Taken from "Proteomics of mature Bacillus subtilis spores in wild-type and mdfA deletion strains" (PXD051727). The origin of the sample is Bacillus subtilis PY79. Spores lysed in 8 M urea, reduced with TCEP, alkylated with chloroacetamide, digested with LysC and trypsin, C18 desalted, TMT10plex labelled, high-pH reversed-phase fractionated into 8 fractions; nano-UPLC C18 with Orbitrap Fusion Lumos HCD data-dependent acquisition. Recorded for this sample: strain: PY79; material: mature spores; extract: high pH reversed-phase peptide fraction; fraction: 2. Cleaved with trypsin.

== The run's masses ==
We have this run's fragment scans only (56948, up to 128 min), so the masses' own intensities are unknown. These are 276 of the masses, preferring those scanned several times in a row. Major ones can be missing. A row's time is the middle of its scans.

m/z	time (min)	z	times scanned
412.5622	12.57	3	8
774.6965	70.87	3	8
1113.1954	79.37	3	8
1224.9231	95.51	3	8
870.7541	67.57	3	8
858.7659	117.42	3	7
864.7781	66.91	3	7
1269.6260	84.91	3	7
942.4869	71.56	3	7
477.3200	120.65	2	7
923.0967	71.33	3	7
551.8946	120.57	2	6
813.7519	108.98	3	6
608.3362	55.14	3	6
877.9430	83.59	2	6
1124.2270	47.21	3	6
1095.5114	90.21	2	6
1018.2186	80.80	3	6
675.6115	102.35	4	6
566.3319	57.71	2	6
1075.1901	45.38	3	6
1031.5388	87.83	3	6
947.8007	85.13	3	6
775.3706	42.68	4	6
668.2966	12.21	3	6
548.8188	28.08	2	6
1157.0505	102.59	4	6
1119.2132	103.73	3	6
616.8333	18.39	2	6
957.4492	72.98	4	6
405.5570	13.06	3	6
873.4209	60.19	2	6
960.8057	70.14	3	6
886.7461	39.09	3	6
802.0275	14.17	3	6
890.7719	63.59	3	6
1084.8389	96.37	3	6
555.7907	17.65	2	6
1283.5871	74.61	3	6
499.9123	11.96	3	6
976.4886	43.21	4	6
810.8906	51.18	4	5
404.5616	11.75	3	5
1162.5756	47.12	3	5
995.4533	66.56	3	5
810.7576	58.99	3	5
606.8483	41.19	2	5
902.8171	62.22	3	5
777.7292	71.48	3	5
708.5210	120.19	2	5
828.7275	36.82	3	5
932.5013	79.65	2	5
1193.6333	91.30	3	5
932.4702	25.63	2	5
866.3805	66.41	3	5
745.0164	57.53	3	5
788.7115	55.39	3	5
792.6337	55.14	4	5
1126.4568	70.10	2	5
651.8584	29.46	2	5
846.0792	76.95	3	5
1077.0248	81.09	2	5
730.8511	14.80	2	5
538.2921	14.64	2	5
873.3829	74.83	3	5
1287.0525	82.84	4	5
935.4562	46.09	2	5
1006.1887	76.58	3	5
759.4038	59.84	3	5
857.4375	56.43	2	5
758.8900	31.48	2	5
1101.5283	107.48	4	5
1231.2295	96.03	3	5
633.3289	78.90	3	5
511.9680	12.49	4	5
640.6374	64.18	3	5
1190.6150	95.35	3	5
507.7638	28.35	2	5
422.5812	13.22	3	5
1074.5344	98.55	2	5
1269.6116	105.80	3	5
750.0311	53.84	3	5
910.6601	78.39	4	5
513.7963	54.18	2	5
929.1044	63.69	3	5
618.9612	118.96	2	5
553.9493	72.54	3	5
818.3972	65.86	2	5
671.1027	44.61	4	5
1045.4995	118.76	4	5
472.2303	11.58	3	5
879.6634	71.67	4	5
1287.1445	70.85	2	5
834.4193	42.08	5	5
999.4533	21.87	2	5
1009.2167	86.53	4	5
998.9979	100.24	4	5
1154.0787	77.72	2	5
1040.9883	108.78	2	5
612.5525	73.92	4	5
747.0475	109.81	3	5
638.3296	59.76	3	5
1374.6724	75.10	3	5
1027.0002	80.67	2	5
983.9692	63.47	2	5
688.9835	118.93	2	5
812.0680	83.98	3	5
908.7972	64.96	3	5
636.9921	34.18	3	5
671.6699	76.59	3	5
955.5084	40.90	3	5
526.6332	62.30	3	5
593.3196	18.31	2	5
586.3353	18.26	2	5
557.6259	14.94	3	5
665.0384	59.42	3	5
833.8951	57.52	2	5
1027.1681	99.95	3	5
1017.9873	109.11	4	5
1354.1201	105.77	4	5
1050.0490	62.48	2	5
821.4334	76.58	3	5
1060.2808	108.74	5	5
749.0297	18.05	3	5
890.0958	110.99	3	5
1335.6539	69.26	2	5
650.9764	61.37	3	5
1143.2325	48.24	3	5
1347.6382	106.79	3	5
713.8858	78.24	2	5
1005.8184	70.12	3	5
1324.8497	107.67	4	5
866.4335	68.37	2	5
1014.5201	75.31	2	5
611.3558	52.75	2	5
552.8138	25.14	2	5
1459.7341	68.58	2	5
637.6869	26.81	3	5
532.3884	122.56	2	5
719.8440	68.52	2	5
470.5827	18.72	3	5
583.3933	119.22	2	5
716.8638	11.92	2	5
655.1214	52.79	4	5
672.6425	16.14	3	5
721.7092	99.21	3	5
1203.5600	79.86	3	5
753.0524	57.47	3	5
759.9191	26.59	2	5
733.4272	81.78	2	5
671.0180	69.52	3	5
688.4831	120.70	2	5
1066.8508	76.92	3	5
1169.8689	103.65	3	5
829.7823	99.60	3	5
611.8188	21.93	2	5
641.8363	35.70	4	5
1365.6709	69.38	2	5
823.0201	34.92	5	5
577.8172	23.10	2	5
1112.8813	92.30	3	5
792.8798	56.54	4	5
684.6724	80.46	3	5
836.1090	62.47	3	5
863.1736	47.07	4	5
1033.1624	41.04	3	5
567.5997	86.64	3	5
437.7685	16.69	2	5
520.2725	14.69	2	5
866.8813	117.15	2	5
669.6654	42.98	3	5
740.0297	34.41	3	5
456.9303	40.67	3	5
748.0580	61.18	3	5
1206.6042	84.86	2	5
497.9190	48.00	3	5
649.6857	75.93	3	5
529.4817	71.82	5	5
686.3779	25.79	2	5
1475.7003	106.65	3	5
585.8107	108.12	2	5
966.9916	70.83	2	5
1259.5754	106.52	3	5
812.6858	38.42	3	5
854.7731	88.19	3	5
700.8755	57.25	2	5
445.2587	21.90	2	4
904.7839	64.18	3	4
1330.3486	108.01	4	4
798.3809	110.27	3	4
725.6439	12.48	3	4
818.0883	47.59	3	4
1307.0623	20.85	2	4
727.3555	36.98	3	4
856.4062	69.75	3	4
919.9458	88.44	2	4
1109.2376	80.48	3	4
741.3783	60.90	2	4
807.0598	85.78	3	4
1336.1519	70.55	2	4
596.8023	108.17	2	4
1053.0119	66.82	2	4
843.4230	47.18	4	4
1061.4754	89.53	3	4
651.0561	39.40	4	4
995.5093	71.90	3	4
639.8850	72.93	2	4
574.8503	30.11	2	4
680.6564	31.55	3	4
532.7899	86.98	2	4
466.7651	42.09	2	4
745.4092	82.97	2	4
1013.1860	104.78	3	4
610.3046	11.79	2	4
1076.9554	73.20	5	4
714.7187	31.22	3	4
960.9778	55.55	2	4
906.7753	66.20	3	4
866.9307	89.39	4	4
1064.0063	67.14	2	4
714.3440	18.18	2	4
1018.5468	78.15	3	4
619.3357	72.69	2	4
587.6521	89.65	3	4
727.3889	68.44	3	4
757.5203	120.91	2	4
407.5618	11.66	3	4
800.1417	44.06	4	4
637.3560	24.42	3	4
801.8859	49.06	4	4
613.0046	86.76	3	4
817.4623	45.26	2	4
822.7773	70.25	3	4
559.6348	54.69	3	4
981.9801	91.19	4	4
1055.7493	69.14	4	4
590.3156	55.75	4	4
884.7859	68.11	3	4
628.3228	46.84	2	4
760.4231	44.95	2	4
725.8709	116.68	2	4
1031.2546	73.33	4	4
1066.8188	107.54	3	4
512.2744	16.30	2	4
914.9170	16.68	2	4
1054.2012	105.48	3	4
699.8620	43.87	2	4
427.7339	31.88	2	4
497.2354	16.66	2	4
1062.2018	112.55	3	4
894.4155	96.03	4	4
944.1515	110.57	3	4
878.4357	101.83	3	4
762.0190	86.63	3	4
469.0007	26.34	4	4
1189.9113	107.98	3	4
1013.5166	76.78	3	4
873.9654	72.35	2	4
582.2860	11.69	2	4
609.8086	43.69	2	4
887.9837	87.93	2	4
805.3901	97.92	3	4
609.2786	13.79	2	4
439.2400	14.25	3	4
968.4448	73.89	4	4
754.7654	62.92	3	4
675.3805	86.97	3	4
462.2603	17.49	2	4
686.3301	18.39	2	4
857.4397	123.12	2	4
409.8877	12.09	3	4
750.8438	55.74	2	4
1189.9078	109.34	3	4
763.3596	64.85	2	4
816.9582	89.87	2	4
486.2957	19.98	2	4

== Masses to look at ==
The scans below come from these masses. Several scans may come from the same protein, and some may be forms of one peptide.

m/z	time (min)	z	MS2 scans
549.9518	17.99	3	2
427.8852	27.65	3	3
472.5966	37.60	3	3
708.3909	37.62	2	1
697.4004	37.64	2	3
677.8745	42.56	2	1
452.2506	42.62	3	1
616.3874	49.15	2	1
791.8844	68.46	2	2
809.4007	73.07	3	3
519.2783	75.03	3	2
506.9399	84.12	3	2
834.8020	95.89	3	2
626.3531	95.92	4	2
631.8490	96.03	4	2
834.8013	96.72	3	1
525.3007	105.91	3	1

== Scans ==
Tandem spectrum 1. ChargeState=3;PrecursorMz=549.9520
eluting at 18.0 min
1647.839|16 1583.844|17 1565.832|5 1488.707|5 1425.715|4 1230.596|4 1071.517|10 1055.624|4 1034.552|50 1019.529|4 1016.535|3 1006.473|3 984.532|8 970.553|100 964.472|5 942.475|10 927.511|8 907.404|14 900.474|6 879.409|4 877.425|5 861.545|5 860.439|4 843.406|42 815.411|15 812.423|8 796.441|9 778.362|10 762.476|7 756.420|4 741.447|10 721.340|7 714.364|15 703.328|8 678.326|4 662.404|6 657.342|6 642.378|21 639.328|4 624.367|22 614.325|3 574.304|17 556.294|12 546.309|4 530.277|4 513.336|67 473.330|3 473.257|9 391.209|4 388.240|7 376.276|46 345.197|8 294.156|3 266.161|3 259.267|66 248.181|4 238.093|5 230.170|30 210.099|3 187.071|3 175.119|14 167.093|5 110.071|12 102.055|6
Matched peaks:
mz,ion
376.276,y1 +K[TMT6plex]
513.336,y2 +H
642.378,y3 +E
741.447,y4 +V
927.511,y6 +GE
345.197,b1 +[TMT6plex]-D
473.257,b2 +Q
574.304,b3 +T
721.340,b4 +M[Oxidation]
778.362,b5 +G
907.404,b6 +E
1006.473,b7 +V
624.367,y3-18
556.294,b3-18
657.342,b4-64
703.328,b4-18
714.364,b5-64
843.406,b6-64
942.475,b7-64
1071.517,b8-64
546.309,a3
879.409,a6
1647.839,prec
102.055,immonium E
110.071,immonium H
230.170,intact tag
Interpretation: [TMT6plex]-DQTM[Oxidation]GEVEHK[TMT6plex]
Confidence: 99%

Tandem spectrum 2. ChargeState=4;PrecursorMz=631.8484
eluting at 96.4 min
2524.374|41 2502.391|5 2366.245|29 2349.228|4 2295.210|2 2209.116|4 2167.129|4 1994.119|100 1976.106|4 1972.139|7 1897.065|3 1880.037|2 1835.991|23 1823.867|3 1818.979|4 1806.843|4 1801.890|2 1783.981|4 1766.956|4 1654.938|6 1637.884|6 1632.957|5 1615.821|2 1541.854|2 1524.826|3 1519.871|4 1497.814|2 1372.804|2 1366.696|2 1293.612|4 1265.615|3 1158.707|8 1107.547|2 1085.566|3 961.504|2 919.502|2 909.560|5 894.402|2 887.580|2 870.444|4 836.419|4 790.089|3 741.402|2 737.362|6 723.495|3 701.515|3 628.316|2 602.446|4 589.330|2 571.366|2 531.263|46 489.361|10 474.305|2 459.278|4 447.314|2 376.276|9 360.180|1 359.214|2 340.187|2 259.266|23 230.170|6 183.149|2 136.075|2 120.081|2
Matched peaks:
mz,ion
376.276,y1 +K[TMT6plex]
489.361,y2 +L
602.446,y3 +I
701.515,y4 +V
887.580,y6 +GE
1158.707,y8 +RD
1372.804,y10 +VD
1519.871,y11 +F
1632.957,y12 +I
1783.981,y13 +E[Cation:Na]
1897.065,y14 +L
1994.119,y15 +P
359.214,b1 +[TMT6plex]-E
531.263,b3 +GD
628.316,b4 +P
741.402,b5 +L
1823.867,b14
1766.956,y13-17
1880.037,y14-17
1976.106,y15-18
1806.843,b14-17
2524.374,prec
120.081,immonium F
230.170,intact tag
Interpretation: [TMT6plex]-EGDPLEIFVDRDGEVILK[TMT6plex] + a sodium ion in place of a proton (+21.982 Da) (site open)
Confidence: 90%

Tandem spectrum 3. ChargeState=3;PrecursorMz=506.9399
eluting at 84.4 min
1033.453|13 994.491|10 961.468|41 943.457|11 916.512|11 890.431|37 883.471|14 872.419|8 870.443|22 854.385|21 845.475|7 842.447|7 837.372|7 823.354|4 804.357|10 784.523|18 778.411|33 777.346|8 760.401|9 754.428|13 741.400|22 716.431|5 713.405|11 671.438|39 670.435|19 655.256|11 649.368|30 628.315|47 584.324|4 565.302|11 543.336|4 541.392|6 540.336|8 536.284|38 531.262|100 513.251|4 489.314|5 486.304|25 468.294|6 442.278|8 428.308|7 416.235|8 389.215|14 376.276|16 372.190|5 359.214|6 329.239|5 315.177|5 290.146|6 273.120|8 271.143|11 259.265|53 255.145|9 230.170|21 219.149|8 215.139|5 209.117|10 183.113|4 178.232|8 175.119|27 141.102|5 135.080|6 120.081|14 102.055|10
Relative to scan 2, the neutral mass is about 1005.57 Da lighter. Shared peaks include that scan's b1, b3, b4 and b5. Shifted by that mass: scan 2's y13 to 778.411 (y6 here).
Matched peaks:
mz,ion
175.119,y1 +R
290.146,y2 +D
389.215,y3 +V
536.284,y4 +F
649.368,y5 +I
778.411,y6 +E
359.214,b1 +[TMT6plex]-E
416.235,b2 +G
531.262,b3 +D
628.315,b4 +P
741.400,b5 +L
870.443,b6 +E
273.120,y2-17
372.190,y3-17
760.401,y6-18
513.251,b3-18
713.405,a5
842.447,a6
102.055,immonium E
120.081,immonium F
230.170,intact tag
Interpretation: [TMT6plex]-EGDPLEIFVDR
Confidence: 99%

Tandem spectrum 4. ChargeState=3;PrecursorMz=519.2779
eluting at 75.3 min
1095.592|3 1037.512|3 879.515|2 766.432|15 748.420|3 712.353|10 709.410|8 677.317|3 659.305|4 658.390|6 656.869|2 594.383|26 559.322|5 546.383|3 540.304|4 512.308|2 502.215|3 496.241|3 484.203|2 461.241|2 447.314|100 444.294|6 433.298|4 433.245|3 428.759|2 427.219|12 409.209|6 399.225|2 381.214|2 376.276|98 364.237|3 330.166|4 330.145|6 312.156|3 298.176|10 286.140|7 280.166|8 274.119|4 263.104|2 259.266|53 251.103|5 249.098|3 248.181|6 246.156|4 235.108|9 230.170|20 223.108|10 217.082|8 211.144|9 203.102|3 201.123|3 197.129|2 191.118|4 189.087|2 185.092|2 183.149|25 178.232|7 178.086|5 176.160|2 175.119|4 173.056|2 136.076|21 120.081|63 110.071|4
Matched peaks:
mz,ion
376.276,y1 +K[TMT6plex]
447.314,y2 +A
594.383,y3 +F
709.410,y4 +D
766.432,y5 +G
879.515,y6 +L
1095.592,y8 +SE
251.103,b2 +YS
461.241,b4 +PI
677.317,b6 +SE
748.420,y5-18
330.145,b3-18
659.305,b6-18
223.108,a2
433.245,a4
173.056,int(GD)
183.149,int(PI-28)
185.092,int(SP)
189.087,int(SE-28)
201.123,int(IS)
211.144,int(PI)
217.082,int(SE)
235.108,int(DF-28)
263.104,int(DF)
280.166,int(SPI-18)
286.140,int(LGD)
298.176,int(SPI)
312.156,int(ISE-18)
330.166,int(ISE)
427.219,int(PISE)
540.304,int(PISEL)
120.081,immonium F
136.076,immonium Y
230.170,intact tag
Interpretation: YSPISELGDFAK[TMT6plex]
Confidence: 99%

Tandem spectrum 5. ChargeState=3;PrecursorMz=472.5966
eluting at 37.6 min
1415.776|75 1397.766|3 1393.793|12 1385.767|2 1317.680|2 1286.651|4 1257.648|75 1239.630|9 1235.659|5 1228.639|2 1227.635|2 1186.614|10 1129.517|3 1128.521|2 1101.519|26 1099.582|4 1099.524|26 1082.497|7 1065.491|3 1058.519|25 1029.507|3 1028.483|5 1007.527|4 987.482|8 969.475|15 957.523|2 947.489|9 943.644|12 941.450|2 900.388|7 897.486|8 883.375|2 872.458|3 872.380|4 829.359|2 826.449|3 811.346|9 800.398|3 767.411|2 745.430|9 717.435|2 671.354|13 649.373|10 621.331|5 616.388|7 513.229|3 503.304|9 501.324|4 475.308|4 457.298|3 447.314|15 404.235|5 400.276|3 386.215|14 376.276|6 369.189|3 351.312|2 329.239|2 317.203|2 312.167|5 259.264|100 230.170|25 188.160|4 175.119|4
Matched peaks:
mz,ion
376.276,y1 +K[TMT6plex]
447.314,y2 +A
671.354,y4 +SD[Cation:Na]
800.398,y5 +E
1099.582,y8 +SVL
317.203,b1 +[TMT6plex]-S
404.235,b2 +S
503.304,b3 +V
616.388,b4 +L
745.430,b5 +E
969.475,b7 +SD[Cation:Na]
475.308,a3
717.435,a5
1415.776,prec
230.170,intact tag
Interpretation: [TMT6plex]-SSVLESDAK[TMT6plex] with a sodium ion in place of a proton (+21.982 Da); the site is not settled
Confidence: 40%

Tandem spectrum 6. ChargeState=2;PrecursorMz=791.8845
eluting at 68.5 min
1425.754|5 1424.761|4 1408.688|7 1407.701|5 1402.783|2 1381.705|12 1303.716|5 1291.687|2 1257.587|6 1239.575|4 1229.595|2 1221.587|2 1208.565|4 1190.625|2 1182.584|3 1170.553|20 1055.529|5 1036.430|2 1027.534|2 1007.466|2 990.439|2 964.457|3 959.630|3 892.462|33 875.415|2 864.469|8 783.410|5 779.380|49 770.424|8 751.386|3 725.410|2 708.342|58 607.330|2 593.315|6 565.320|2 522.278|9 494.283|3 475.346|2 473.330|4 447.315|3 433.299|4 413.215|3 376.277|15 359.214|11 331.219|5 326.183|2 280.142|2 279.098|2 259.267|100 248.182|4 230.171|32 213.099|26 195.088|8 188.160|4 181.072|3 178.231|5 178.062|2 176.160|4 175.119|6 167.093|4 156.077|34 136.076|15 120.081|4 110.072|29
Matched peaks:
mz,ion
156.077,y1 +H
213.099,y2 +G
326.183,y3 +L
413.215,y4 +S
359.214,b1 +[TMT6plex]-E
522.278,b2 +Y
593.315,b3 +A
708.342,b4 +D
779.380,b5 +A
892.462,b6 +L
1055.529,b7 +Y
1170.553,b8 +D
1257.587,b9 +S
195.088,y2-18
1239.575,b9-18
331.219,a1
494.283,a2
565.320,a3
751.386,a5
864.469,a6
1027.534,a7
1229.595,a9
279.098,int(YD)
110.072,immonium H
136.076,immonium Y
230.171,intact tag
Interpretation: [TMT6plex]-EYADALYDSLGH
Confidence: 99%

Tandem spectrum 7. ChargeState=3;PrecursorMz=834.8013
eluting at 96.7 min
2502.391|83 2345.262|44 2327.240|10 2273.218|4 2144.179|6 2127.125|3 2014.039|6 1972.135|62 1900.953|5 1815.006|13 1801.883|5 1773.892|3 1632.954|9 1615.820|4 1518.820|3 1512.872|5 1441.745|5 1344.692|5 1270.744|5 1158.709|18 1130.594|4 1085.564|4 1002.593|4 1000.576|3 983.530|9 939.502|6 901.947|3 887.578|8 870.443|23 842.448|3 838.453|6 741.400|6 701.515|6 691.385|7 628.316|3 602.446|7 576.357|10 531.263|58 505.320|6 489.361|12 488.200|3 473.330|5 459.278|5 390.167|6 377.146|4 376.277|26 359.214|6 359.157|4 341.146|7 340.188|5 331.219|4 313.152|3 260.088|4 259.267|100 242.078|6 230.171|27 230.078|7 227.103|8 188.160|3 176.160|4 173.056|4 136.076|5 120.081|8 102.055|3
Against scan 2, the neutral mass is about 21.98 Da lighter. The peaks in common include that scan's b5, y1, y2, y3, y4, y6, y8 and y12. Shifted by that mass: scan 2's b14 to 1801.883, y15 to 1972.135.
Matched peaks:
mz,ion
376.277,y1 +K[TMT6plex]
489.361,y2 +L
602.446,y3 +I
701.515,y4 +V
887.578,y6 +GE
1158.709,y8 +RD
1632.954,y12
1972.135,y15 +PLE
2144.179,y17 +GD
359.214,b1 +[TMT6plex]-E
531.263,b3 +GD
628.316,b4 +P
741.400,b5 +L
870.443,b6 +E
983.530,b7 +I
1130.594,b8 +F
1344.692,b10 +VD
1615.820,b12 +RD
1801.883,b14 +GE
1900.953,b15 +V
2014.039,b16 +I
2127.125,b17 +L
331.219,a1
842.448,a6
1773.892,a14
2502.391,prec
173.056,int(GD)
340.188,int(PLE)
102.055,immonium E
120.081,immonium F
230.171,intact tag
Interpretation: [TMT6plex]-EGDPLEIFVDRDGEVILK[TMT6plex]
Confidence: 99%

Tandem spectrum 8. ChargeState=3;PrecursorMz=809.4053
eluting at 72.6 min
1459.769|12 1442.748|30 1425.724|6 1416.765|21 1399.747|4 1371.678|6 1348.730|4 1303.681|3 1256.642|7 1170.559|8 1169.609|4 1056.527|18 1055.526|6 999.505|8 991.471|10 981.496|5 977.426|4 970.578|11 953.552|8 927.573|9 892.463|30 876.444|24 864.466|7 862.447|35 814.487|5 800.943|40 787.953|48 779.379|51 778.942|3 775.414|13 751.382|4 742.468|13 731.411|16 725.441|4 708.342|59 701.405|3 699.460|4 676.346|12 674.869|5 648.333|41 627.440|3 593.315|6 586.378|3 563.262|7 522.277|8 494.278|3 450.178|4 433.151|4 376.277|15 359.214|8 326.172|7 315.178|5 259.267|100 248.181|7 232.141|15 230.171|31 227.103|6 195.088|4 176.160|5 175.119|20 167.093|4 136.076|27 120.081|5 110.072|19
Compared with scan 6, this peptide measures about 843.44 Da heavier. Recurring here: that scan's b1, b2, b3, b4, b5, b6, b7 and b8. Moved by the same mass: that scan's y1 to 999.505 (y8 here), y2 to 1056.527 (y9 here), y3 to 1169.609 (y10 here), y4 to 1256.642 (y11 here).
Matched peaks:
mz,ion
175.119,y1 +R
450.178,y3 +C[Carbamidomethyl]D
563.262,y4 +I
676.346,y5 +L
775.414,y6 +V
862.447,y7 +S
999.505,y8 +H
1056.527,y9 +G
1169.609,y10 +L
1256.642,y11 +S
1371.678,y12 +D
359.214,b1 +[TMT6plex]-E
522.277,b2 +Y
593.315,b3 +A
708.342,b4 +D
779.379,b5 +A
892.463,b6 +L
1055.526,b7 +Y
1170.559,b8 +D
433.151,y3-17
981.496,y8-18
494.278,a2
751.382,a5
864.466,a6
167.093,int(GH-28)
195.088,int(GH)
110.072,immonium H
136.076,immonium Y
230.171,intact tag
Interpretation: [TMT6plex]-EYADALYDSLGHSVLIC[Carbamidomethyl]DR
Confidence: 90%

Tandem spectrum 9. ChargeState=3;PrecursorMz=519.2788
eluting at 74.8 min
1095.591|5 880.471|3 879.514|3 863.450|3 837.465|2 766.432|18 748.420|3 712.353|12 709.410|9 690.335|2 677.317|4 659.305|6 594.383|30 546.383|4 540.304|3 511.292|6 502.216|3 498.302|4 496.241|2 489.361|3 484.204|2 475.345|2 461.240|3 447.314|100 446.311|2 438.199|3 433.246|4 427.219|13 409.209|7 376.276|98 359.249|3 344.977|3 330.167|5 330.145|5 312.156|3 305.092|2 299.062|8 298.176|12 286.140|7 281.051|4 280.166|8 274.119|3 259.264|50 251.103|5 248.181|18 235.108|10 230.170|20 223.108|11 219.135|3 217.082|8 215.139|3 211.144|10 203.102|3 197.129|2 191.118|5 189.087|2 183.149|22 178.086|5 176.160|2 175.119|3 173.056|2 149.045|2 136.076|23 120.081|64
The same precursor as scan 4. Recurring here: scan 4's b6, y1, y2, y3, y4, y5, y6 and y8.
Matched peaks:
mz,ion
376.276,y1 +K[TMT6plex]
447.314,y2 +A
594.383,y3 +F
709.410,y4 +D
766.432,y5 +G
879.514,y6 +L
1095.591,y8 +SE
251.103,b2 +YS
461.240,b4 +PI
677.317,b6 +SE
359.249,y1-17
748.420,y5-18
330.145,b3-18
659.305,b6-18
223.108,a2
433.246,a4
173.056,int(GD)
183.149,int(PI-28)
189.087,int(SE-28)
211.144,int(PI)
217.082,int(SE)
280.166,int(SPI-18)
286.140,int(LGD)
298.176,int(SPI)
312.156,int(ISE-18)
330.167,int(ISE)
427.219,int(PISE)
540.304,int(PISEL)
120.081,immonium F
136.076,immonium Y
230.170,intact tag
Interpretation: YSPISELGDFAK[TMT6plex]
Confidence: 99%

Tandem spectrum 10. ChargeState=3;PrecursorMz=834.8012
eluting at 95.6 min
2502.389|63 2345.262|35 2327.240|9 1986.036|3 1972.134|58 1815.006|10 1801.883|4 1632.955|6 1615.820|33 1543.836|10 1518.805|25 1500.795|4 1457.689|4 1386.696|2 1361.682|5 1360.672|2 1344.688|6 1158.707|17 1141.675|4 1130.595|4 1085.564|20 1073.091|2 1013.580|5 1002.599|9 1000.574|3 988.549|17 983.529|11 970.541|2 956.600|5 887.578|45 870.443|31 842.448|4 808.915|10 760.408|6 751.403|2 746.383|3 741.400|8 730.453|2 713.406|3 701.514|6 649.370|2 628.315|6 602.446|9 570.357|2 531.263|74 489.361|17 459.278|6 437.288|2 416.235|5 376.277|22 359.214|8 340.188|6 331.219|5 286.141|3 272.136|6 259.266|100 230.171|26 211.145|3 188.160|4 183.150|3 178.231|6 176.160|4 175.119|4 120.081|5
The same precursor as scan 7. The peaks in common include that scan's y1, y2, y3, y4, y6, y8, y12 and y15.
Matched peaks:
mz,ion
376.277,y1 +K[TMT6plex]
489.361,y2 +L
602.446,y3 +I
701.514,y4 +V
887.578,y6 +GE
1002.599,y7 +D
1158.707,y8 +R
1632.955,y12
1972.134,y15 +PLE
359.214,b1 +[TMT6plex]-E
416.235,b2 +G
531.263,b3 +D
628.315,b4 +P
741.400,b5 +L
870.443,b6 +E
983.529,b7 +I
1130.595,b8 +F
1344.688,b10 +VD
1500.795,b11 +R
1615.820,b12 +D
1801.883,b14 +GE
1141.675,y8-17
331.219,a1
713.406,a5
842.448,a6
2502.389,prec
183.150,int(PL-28)
211.145,int(PL)
272.136,int(DR)
286.141,int(GEV)
340.188,int(PLE)
120.081,immonium F
230.171,intact tag
Interpretation: [TMT6plex]-EGDPLEIFVDRDGEVILK[TMT6plex]
Confidence: 99%

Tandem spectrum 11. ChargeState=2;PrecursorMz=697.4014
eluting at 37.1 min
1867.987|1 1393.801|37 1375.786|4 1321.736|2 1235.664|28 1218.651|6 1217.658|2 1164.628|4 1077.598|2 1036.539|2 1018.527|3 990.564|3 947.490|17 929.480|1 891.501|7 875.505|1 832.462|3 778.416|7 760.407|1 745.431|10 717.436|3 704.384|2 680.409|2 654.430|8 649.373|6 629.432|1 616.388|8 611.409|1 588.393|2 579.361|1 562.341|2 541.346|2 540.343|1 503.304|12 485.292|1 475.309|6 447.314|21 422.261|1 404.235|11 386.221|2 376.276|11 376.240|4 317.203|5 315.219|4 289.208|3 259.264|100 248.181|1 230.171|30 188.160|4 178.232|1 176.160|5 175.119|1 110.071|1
Matched peaks:
mz,ion
376.276,y1 +K[TMT6plex]
447.314,y2 +A
562.341,y3 +D
649.373,y4 +S
778.416,y5 +E
891.501,y6 +L
990.564,y7 +V
1077.598,y8 +S
317.203,b1 +[TMT6plex]-S
404.235,b2 +S
503.304,b3 +V
616.388,b4 +L
745.431,b5 +E
832.462,b6 +S
947.490,b7 +D
1018.527,b8 +A
760.407,y5-18
386.221,b2-18
485.292,b3-18
929.480,b7-18
289.208,a1
376.240,a2
475.309,a3
588.393,a4
717.436,a5
1393.801,prec
230.171,intact tag
Interpretation: [TMT6plex]-SSVLESDAK[TMT6plex]
Confidence: 99%

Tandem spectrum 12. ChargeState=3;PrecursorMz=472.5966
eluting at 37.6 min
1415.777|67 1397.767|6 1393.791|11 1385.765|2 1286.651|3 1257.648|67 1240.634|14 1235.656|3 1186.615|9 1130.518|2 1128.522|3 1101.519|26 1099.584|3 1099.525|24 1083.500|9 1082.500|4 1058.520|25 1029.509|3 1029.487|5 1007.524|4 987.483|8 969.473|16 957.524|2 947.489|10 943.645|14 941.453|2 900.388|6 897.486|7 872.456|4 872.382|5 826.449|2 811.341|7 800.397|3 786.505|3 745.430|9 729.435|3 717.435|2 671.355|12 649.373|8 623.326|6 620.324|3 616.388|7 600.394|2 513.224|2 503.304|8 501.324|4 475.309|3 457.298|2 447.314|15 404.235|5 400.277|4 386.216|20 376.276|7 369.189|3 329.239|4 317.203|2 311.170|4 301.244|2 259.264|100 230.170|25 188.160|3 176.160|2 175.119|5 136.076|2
Matched peaks:
mz,ion
376.276,y1 +K[TMT6plex]
447.314,y2 +A
649.373,y4 +SD
800.397,y5 +E[Cation:Na]
1099.584,y8 +SVL
317.203,b1 +[TMT6plex]-S
404.235,b2 +S
503.304,b3 +V
616.388,b4 +L
969.473,b7 +E[Cation:Na]SD
475.309,a3
1415.777,prec
230.170,intact tag
Interpretation: [TMT6plex]-SSVLESDAK[TMT6plex] + a sodium ion in place of a proton (+21.982 Da) (site open)
Confidence: 40%

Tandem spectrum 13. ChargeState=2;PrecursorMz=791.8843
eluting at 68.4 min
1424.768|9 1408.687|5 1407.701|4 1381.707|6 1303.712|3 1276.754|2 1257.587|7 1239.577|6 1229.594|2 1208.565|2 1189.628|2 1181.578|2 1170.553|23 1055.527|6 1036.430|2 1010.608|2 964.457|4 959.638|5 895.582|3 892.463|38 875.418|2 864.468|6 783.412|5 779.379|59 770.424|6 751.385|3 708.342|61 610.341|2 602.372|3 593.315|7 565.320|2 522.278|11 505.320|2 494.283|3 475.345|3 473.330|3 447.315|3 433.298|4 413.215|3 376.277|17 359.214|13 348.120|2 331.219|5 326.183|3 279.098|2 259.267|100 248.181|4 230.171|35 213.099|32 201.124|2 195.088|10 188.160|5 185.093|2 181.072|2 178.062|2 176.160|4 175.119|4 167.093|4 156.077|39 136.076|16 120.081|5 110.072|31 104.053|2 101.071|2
The same precursor as scan 6 and at about the same time. Shared peaks include scan 6's b6, b7, b8, b9, y1, y2, y3 and y4.
Matched peaks:
mz,ion
156.077,y1 +H
213.099,y2 +G
326.183,y3 +L
413.215,y4 +S
359.214,b1 +[TMT6plex]-E
522.278,b2 +Y
593.315,b3 +A
708.342,b4 +D
779.379,b5 +A
892.463,b6 +L
1055.527,b7 +Y
1170.553,b8 +D
1257.587,b9 +S
195.088,y2-18
1239.577,b9-18
331.219,a1
494.283,a2
565.320,a3
751.385,a5
864.468,a6
1229.594,a9
201.124,int(SL)
279.098,int(YD)
110.072,immonium H
136.076,immonium Y
230.171,intact tag
Interpretation: [TMT6plex]-EYADALYDSLGH
Confidence: 99%

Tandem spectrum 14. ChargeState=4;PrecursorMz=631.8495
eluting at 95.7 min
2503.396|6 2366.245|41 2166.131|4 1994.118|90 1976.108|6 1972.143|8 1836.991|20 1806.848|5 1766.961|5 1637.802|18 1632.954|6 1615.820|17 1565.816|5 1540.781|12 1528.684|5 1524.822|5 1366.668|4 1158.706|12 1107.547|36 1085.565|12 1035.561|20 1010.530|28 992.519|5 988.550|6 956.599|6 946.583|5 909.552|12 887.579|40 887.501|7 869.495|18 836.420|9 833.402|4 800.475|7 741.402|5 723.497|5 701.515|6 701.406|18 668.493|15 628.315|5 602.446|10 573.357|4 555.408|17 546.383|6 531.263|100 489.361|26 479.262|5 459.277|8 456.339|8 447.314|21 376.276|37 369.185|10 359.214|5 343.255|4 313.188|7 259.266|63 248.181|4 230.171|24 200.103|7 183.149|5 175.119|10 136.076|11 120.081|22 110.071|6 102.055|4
The same precursor as scan 2. The peaks in common include that scan's y1, y2, y3, y4, y6, y8, y12 and y15.
Matched peaks:
mz,ion
376.276,y1 +K[TMT6plex]
489.361,y2 +L
602.446,y3 +I
701.515,y4 +V
887.579,y6 +GE
1158.706,y8 +RD
1632.954,y12
1994.118,y15 +PLE[Cation:Na]
359.214,b1 +[TMT6plex]-E
531.263,b3 +GD
628.315,b4 +P
741.402,b5 +L
1366.668,b10
1637.802,b12 +RD
1766.961,y13-17
1976.108,y15-18
988.550,y15-18^2+
1806.848,b14-17
102.055,immonium E
120.081,immonium F
230.171,intact tag
Interpretation: [TMT6plex]-EGDPLEIFVDRDGEVILK[TMT6plex], carrying a sodium ion in place of a proton (+21.982 Da) at an undetermined site
Confidence: 90%

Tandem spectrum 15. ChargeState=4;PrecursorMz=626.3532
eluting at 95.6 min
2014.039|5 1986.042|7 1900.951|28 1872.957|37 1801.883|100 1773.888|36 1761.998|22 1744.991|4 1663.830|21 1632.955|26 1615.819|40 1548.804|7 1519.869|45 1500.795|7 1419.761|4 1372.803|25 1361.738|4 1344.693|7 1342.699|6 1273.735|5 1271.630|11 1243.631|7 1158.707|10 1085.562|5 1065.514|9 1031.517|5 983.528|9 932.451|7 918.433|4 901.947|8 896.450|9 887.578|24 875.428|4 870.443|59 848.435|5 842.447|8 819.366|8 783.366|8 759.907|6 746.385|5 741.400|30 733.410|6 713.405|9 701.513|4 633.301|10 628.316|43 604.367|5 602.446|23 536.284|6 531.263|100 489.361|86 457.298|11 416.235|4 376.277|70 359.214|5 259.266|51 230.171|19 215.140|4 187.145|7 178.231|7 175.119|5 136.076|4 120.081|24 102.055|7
The same neutral mass as scan 7, in a different charge state. The peaks in common include scan 7's b16, y1, y2, y3, y4, y6, y8 and y12.
Matched peaks:
mz,ion
376.277,y1 +K[TMT6plex]
489.361,y2 +L
602.446,y3 +I
701.513,y4 +V
887.578,y6 +GE
1158.707,y8 +RD
1273.735,y9 +D
1372.803,y10 +V
1519.869,y11 +F
1632.955,y12 +I
1761.998,y13 +E
359.214,b1 +[TMT6plex]-E
416.235,b2 +G
531.263,b3 +D
628.316,b4 +P
741.400,b5 +L
870.443,b6 +E
983.528,b7 +I
1344.693,b10 +FVD
1500.795,b11 +R
1615.819,b12 +D
1801.883,b14 +GE
1900.951,b15 +V
2014.039,b16 +I
713.405,a5
842.447,a6
1773.888,a14
1872.957,a15
1986.042,a16
102.055,immonium E
120.081,immonium F
230.171,intact tag
Interpretation: [TMT6plex]-EGDPLEIFVDRDGEVILK[TMT6plex]
Confidence: 99%

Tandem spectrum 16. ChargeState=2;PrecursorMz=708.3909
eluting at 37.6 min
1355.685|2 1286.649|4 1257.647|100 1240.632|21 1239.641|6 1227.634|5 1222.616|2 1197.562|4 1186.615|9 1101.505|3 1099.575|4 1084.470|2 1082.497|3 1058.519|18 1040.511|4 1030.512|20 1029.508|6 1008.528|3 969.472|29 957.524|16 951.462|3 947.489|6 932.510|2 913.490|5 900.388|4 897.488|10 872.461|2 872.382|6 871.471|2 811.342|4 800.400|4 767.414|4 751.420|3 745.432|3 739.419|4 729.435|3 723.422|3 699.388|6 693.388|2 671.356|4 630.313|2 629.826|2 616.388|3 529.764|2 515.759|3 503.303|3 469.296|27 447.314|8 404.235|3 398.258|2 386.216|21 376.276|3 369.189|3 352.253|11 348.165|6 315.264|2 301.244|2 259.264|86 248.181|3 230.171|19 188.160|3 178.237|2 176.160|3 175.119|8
Matched peaks:
mz,ion
376.276,y1 +K[TMT6plex]
447.314,y2 +A
671.356,y4 +SD[Cation:Na]
800.400,y5 +E
913.490,y6 +L
1099.575,y8 +SV
404.235,b2 +[TMT6plex]-SS
503.303,b3 +V
616.388,b4 +L
745.432,b5 +E
969.472,b7 +SD[Cation:Na]
1040.511,b8 +A
951.462,b7-18
699.388,prec-18^2+
230.171,intact tag
Interpretation: [TMT6plex]-SSVLESDAK[TMT6plex] and a sodium ion in place of a proton (+21.982 Da), position not fixed by the fragments
Confidence: 40%

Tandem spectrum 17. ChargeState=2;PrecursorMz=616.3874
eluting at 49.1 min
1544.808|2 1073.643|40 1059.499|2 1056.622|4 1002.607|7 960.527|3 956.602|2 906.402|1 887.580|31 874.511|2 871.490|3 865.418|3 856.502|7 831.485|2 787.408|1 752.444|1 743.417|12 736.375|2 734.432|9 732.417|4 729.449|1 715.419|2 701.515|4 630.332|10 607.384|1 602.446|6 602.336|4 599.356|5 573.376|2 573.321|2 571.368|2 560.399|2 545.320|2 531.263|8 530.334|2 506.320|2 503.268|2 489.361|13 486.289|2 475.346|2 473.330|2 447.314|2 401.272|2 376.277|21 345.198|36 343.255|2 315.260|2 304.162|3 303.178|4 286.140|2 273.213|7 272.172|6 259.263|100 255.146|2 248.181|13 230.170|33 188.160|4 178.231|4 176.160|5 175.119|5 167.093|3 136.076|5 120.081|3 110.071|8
Relative to scan 10, the neutral mass is about 1270.62 Da lighter. The peaks in common include that scan's y1, y2, y3, y4 and y6. Moved by the same mass: that scan's b12 to 345.198 (b1 here), b14 to 531.263 (b3 here).
Matched peaks:
mz,ion
376.277,y1 +K[TMT6plex]
489.361,y2 +L
602.446,y3 +I
701.515,y4 +V
887.580,y6 +GE
345.198,b1 +[TMT6plex]-D
531.263,b3 +GE
630.332,b4 +V
743.417,b5 +I
856.502,b6 +L
503.268,a3
602.336,a4
715.419,a5
607.384,prec-18^2+
286.140,int(GEV)
230.170,intact tag
Interpretation: [TMT6plex]-DGEVILK[TMT6plex]
Confidence: 98%

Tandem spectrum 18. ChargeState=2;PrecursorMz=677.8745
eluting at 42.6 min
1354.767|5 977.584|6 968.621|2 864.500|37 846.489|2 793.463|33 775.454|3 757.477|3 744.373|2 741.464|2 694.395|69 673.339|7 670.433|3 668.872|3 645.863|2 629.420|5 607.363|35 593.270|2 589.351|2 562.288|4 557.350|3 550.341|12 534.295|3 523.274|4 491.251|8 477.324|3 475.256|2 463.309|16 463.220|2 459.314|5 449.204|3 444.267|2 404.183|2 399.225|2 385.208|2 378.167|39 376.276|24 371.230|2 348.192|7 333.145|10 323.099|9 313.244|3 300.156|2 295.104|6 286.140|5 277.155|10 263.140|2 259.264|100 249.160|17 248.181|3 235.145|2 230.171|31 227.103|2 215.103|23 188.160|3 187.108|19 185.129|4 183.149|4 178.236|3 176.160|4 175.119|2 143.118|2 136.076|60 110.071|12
Matched peaks:
mz,ion
376.276,y1 +K[TMT6plex]
463.309,y2 +S
550.341,y3 +S
607.363,y4 +G
694.395,y5 +S
793.463,y6 +V
864.500,y7 +A
977.584,y8 +I
215.103,b2 +DV
378.167,b3 +Y
491.251,b4 +I
562.288,b5 +A
589.351,y4-18
775.454,y6-18
846.489,y7-18
187.108,a2
534.295,a5
668.872,prec-18^2+
185.129,int(IA)
235.145,int(VY-28)
249.160,int(YI-28)
263.140,int(VY)
277.155,int(YI)
348.192,int(YIA)
371.230,int(IAVS)
136.076,immonium Y
230.171,intact tag
Interpretation: DVYIAVSGSSK[TMT6plex]
Confidence: 99%

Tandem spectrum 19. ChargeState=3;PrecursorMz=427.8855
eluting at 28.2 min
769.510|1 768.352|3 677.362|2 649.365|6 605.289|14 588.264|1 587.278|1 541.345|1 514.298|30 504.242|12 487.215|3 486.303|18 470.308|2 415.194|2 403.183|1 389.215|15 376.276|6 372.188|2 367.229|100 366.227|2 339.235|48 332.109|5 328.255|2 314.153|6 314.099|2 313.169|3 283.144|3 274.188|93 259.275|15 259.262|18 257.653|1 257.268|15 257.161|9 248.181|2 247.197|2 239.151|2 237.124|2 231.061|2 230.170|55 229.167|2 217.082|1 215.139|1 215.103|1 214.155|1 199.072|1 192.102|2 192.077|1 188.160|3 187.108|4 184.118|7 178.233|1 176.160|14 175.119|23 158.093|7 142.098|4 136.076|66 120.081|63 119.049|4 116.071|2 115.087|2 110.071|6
Matched peaks: none
Interpretation: no peptide assigned

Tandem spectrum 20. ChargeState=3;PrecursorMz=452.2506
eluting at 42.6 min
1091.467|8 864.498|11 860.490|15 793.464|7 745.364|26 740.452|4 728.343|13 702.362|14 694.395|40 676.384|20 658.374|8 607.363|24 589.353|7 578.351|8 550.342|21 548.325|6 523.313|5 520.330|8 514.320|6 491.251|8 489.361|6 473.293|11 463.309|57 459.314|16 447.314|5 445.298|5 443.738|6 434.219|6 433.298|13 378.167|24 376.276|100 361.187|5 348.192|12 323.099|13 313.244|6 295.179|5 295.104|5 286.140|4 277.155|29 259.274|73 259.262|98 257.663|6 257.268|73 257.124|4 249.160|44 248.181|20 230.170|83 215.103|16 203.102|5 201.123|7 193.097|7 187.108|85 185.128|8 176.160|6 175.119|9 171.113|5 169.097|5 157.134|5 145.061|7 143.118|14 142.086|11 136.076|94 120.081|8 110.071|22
Same neutral mass as scan 18, in a different charge state and at about the same time. The peaks in common include that scan's b4, y1, y2, y3, y4, y5, y6 and y7.
Matched peaks:
mz,ion
376.276,y1 +K[TMT6plex]
463.309,y2 +S
550.342,y3 +S
607.363,y4 +G
694.395,y5 +S
793.464,y6 +V
864.498,y7 +A
215.103,b2 +DV
378.167,b3 +Y
491.251,b4 +I
445.298,y2-18
589.353,y4-18
295.179,y4-18^2+
676.384,y5-18
187.108,a2
143.118,int(AV-28)
145.061,int(SG)
157.134,int(IA-28)
171.113,int(AV)
185.128,int(IA)
249.160,int(YI-28)
277.155,int(YI)
348.192,int(YIA)
136.076,immonium Y
230.170,intact tag
Interpretation: DVYIAVSGSSK[TMT6plex]
Confidence: 99%

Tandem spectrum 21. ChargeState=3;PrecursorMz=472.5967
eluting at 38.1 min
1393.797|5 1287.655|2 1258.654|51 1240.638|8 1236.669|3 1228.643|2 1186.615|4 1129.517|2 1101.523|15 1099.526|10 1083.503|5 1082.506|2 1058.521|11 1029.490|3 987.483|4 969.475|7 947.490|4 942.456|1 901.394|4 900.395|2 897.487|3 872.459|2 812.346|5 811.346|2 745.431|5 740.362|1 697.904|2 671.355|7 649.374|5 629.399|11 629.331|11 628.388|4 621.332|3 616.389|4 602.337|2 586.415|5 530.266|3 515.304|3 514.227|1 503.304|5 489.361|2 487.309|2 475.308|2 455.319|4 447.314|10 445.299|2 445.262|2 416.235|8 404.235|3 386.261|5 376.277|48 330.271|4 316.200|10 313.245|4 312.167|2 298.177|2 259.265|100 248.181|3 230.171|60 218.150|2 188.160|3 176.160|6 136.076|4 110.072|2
Against scan 11, the neutral mass is about 21.98 Da heavier. Recurring here: scan 11's b2, b3, b4, b5, y1 and y2. Moved by the same mass: that scan's b7 to 969.475, y4 to 671.355.
Matched peaks:
mz,ion
376.277,y1 +K[TMT6plex]
447.314,y2 +A
671.355,y4 +SD[Cation:Na]
404.235,b2 +[TMT6plex]-SS
503.304,b3 +V
616.389,b4 +L
745.431,b5 +E
969.475,b7 +SD[Cation:Na]
475.308,a3
230.171,intact tag
Interpretation: [TMT6plex]-SSVLESDAK[TMT6plex], carrying a sodium ion in place of a proton (+21.982 Da) at an undetermined site
Confidence: 90%

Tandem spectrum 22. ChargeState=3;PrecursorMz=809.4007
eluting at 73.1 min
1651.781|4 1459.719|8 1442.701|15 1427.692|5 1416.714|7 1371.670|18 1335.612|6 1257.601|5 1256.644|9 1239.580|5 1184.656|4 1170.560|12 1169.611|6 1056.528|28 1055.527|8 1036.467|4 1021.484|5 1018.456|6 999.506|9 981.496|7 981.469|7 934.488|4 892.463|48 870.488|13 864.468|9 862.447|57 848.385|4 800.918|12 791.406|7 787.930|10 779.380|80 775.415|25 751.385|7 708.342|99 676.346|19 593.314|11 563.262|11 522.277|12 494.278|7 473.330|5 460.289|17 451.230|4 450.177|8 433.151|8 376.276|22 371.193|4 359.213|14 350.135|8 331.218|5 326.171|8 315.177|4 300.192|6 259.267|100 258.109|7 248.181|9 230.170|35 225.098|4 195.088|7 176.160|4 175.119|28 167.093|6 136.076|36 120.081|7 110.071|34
The same precursor as scan 8 and at about the same time. Shared peaks include that scan's y5, y6, y7, y8, y9, y10, y11 and y12.
Matched peaks:
mz,ion
175.119,y1 +R
450.177,y3 +C[Carbamidomethyl]D
563.262,y4 +I
676.346,y5 +L
775.415,y6 +V
862.447,y7 +S
999.506,y8 +H
1056.528,y9 +G
1169.611,y10 +L
1256.644,y11 +S
1371.670,y12 +D
359.213,b1 +[TMT6plex]-E
522.277,b2 +Y
593.314,b3 +A
708.342,b4 +D
779.380,b5 +A
892.463,b6 +L
1055.527,b7 +Y
1170.560,b8 +D
1427.692,b11 +SLG
1651.781,b13 +HS
433.151,y3-17
981.496,y8-18
1239.580,b9-18
331.218,a1
494.278,a2
751.385,a5
864.468,a6
167.093,int(GH-28)
195.088,int(GH)
225.098,int(HS)
258.109,int(ADA)
300.192,int(SVL)
350.135,int(YAD)
371.193,int(ADAL)
110.071,immonium H
136.076,immonium Y
230.170,intact tag
Interpretation: [TMT6plex]-EYADALYDSLGHSVLIC[Carbamidomethyl]DR
Confidence: 99%

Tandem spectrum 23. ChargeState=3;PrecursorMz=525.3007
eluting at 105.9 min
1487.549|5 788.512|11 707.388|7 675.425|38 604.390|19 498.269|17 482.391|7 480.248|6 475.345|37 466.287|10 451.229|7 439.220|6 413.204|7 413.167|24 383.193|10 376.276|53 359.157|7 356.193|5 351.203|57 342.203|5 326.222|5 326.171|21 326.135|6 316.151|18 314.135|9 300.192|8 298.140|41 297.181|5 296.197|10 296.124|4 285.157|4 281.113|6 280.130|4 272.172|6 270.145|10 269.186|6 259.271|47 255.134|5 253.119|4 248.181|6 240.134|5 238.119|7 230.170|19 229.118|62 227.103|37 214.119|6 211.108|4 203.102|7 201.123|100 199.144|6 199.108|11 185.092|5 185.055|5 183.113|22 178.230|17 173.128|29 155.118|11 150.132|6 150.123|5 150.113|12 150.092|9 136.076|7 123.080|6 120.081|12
Matched peaks: none
Interpretation: none found

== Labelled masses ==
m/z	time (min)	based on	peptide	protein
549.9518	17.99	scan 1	[TMT6plex]-DQTM[Oxidation]GEVEHK[TMT6plex]	spoVT
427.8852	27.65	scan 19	unknown	-
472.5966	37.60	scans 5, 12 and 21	[TMT6plex]-SSVLESDAK[TMT6plex], carrying a sodium ion in place of a proton (+21.982 Da) at an undetermined site	spoVT
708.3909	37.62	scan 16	[TMT6plex]-SSVLESDAK[TMT6plex] plus a sodium ion in place of a proton (+21.982 Da), site not determined (only a guess)	spoVT, if the peptide is right
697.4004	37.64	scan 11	[TMT6plex]-SSVLESDAK[TMT6plex]	spoVT
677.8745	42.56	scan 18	DVYIAVSGSSK[TMT6plex]	spoVT
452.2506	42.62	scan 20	DVYIAVSGSSK[TMT6plex]	spoVT
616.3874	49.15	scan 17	[TMT6plex]-DGEVILK[TMT6plex]	spoVT
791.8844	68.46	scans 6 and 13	[TMT6plex]-EYADALYDSLGH	spoVT
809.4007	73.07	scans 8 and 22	[TMT6plex]-EYADALYDSLGHSVLIC[Carbamidomethyl]DR	spoVT
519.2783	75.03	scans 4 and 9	YSPISELGDFAK[TMT6plex]	spoVT
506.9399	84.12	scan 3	[TMT6plex]-EGDPLEIFVDR	spoVT
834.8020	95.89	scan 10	[TMT6plex]-EGDPLEIFVDRDGEVILK[TMT6plex]	spoVT
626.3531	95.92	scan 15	[TMT6plex]-EGDPLEIFVDRDGEVILK[TMT6plex]	spoVT
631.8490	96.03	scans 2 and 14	[TMT6plex]-EGDPLEIFVDRDGEVILK[TMT6plex], carrying a sodium ion in place of a proton (+21.982 Da) at an undetermined site	spoVT
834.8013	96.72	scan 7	[TMT6plex]-EGDPLEIFVDRDGEVILK[TMT6plex]	spoVT
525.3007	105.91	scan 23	unknown	-

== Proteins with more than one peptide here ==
- Scans 1, 2, 3, 4, 6, 7, 8, 9, 10, 11, 13, 14, 15, 17, 18, 20, 21 and 22: 9 peptides of Stage V sporulation protein T (spoVT, P37554). These scans cover residues 30-47, 49-90, 110-118 and 154-163 of its 178 residues. Scans 5, 12 and 16 may belong here too.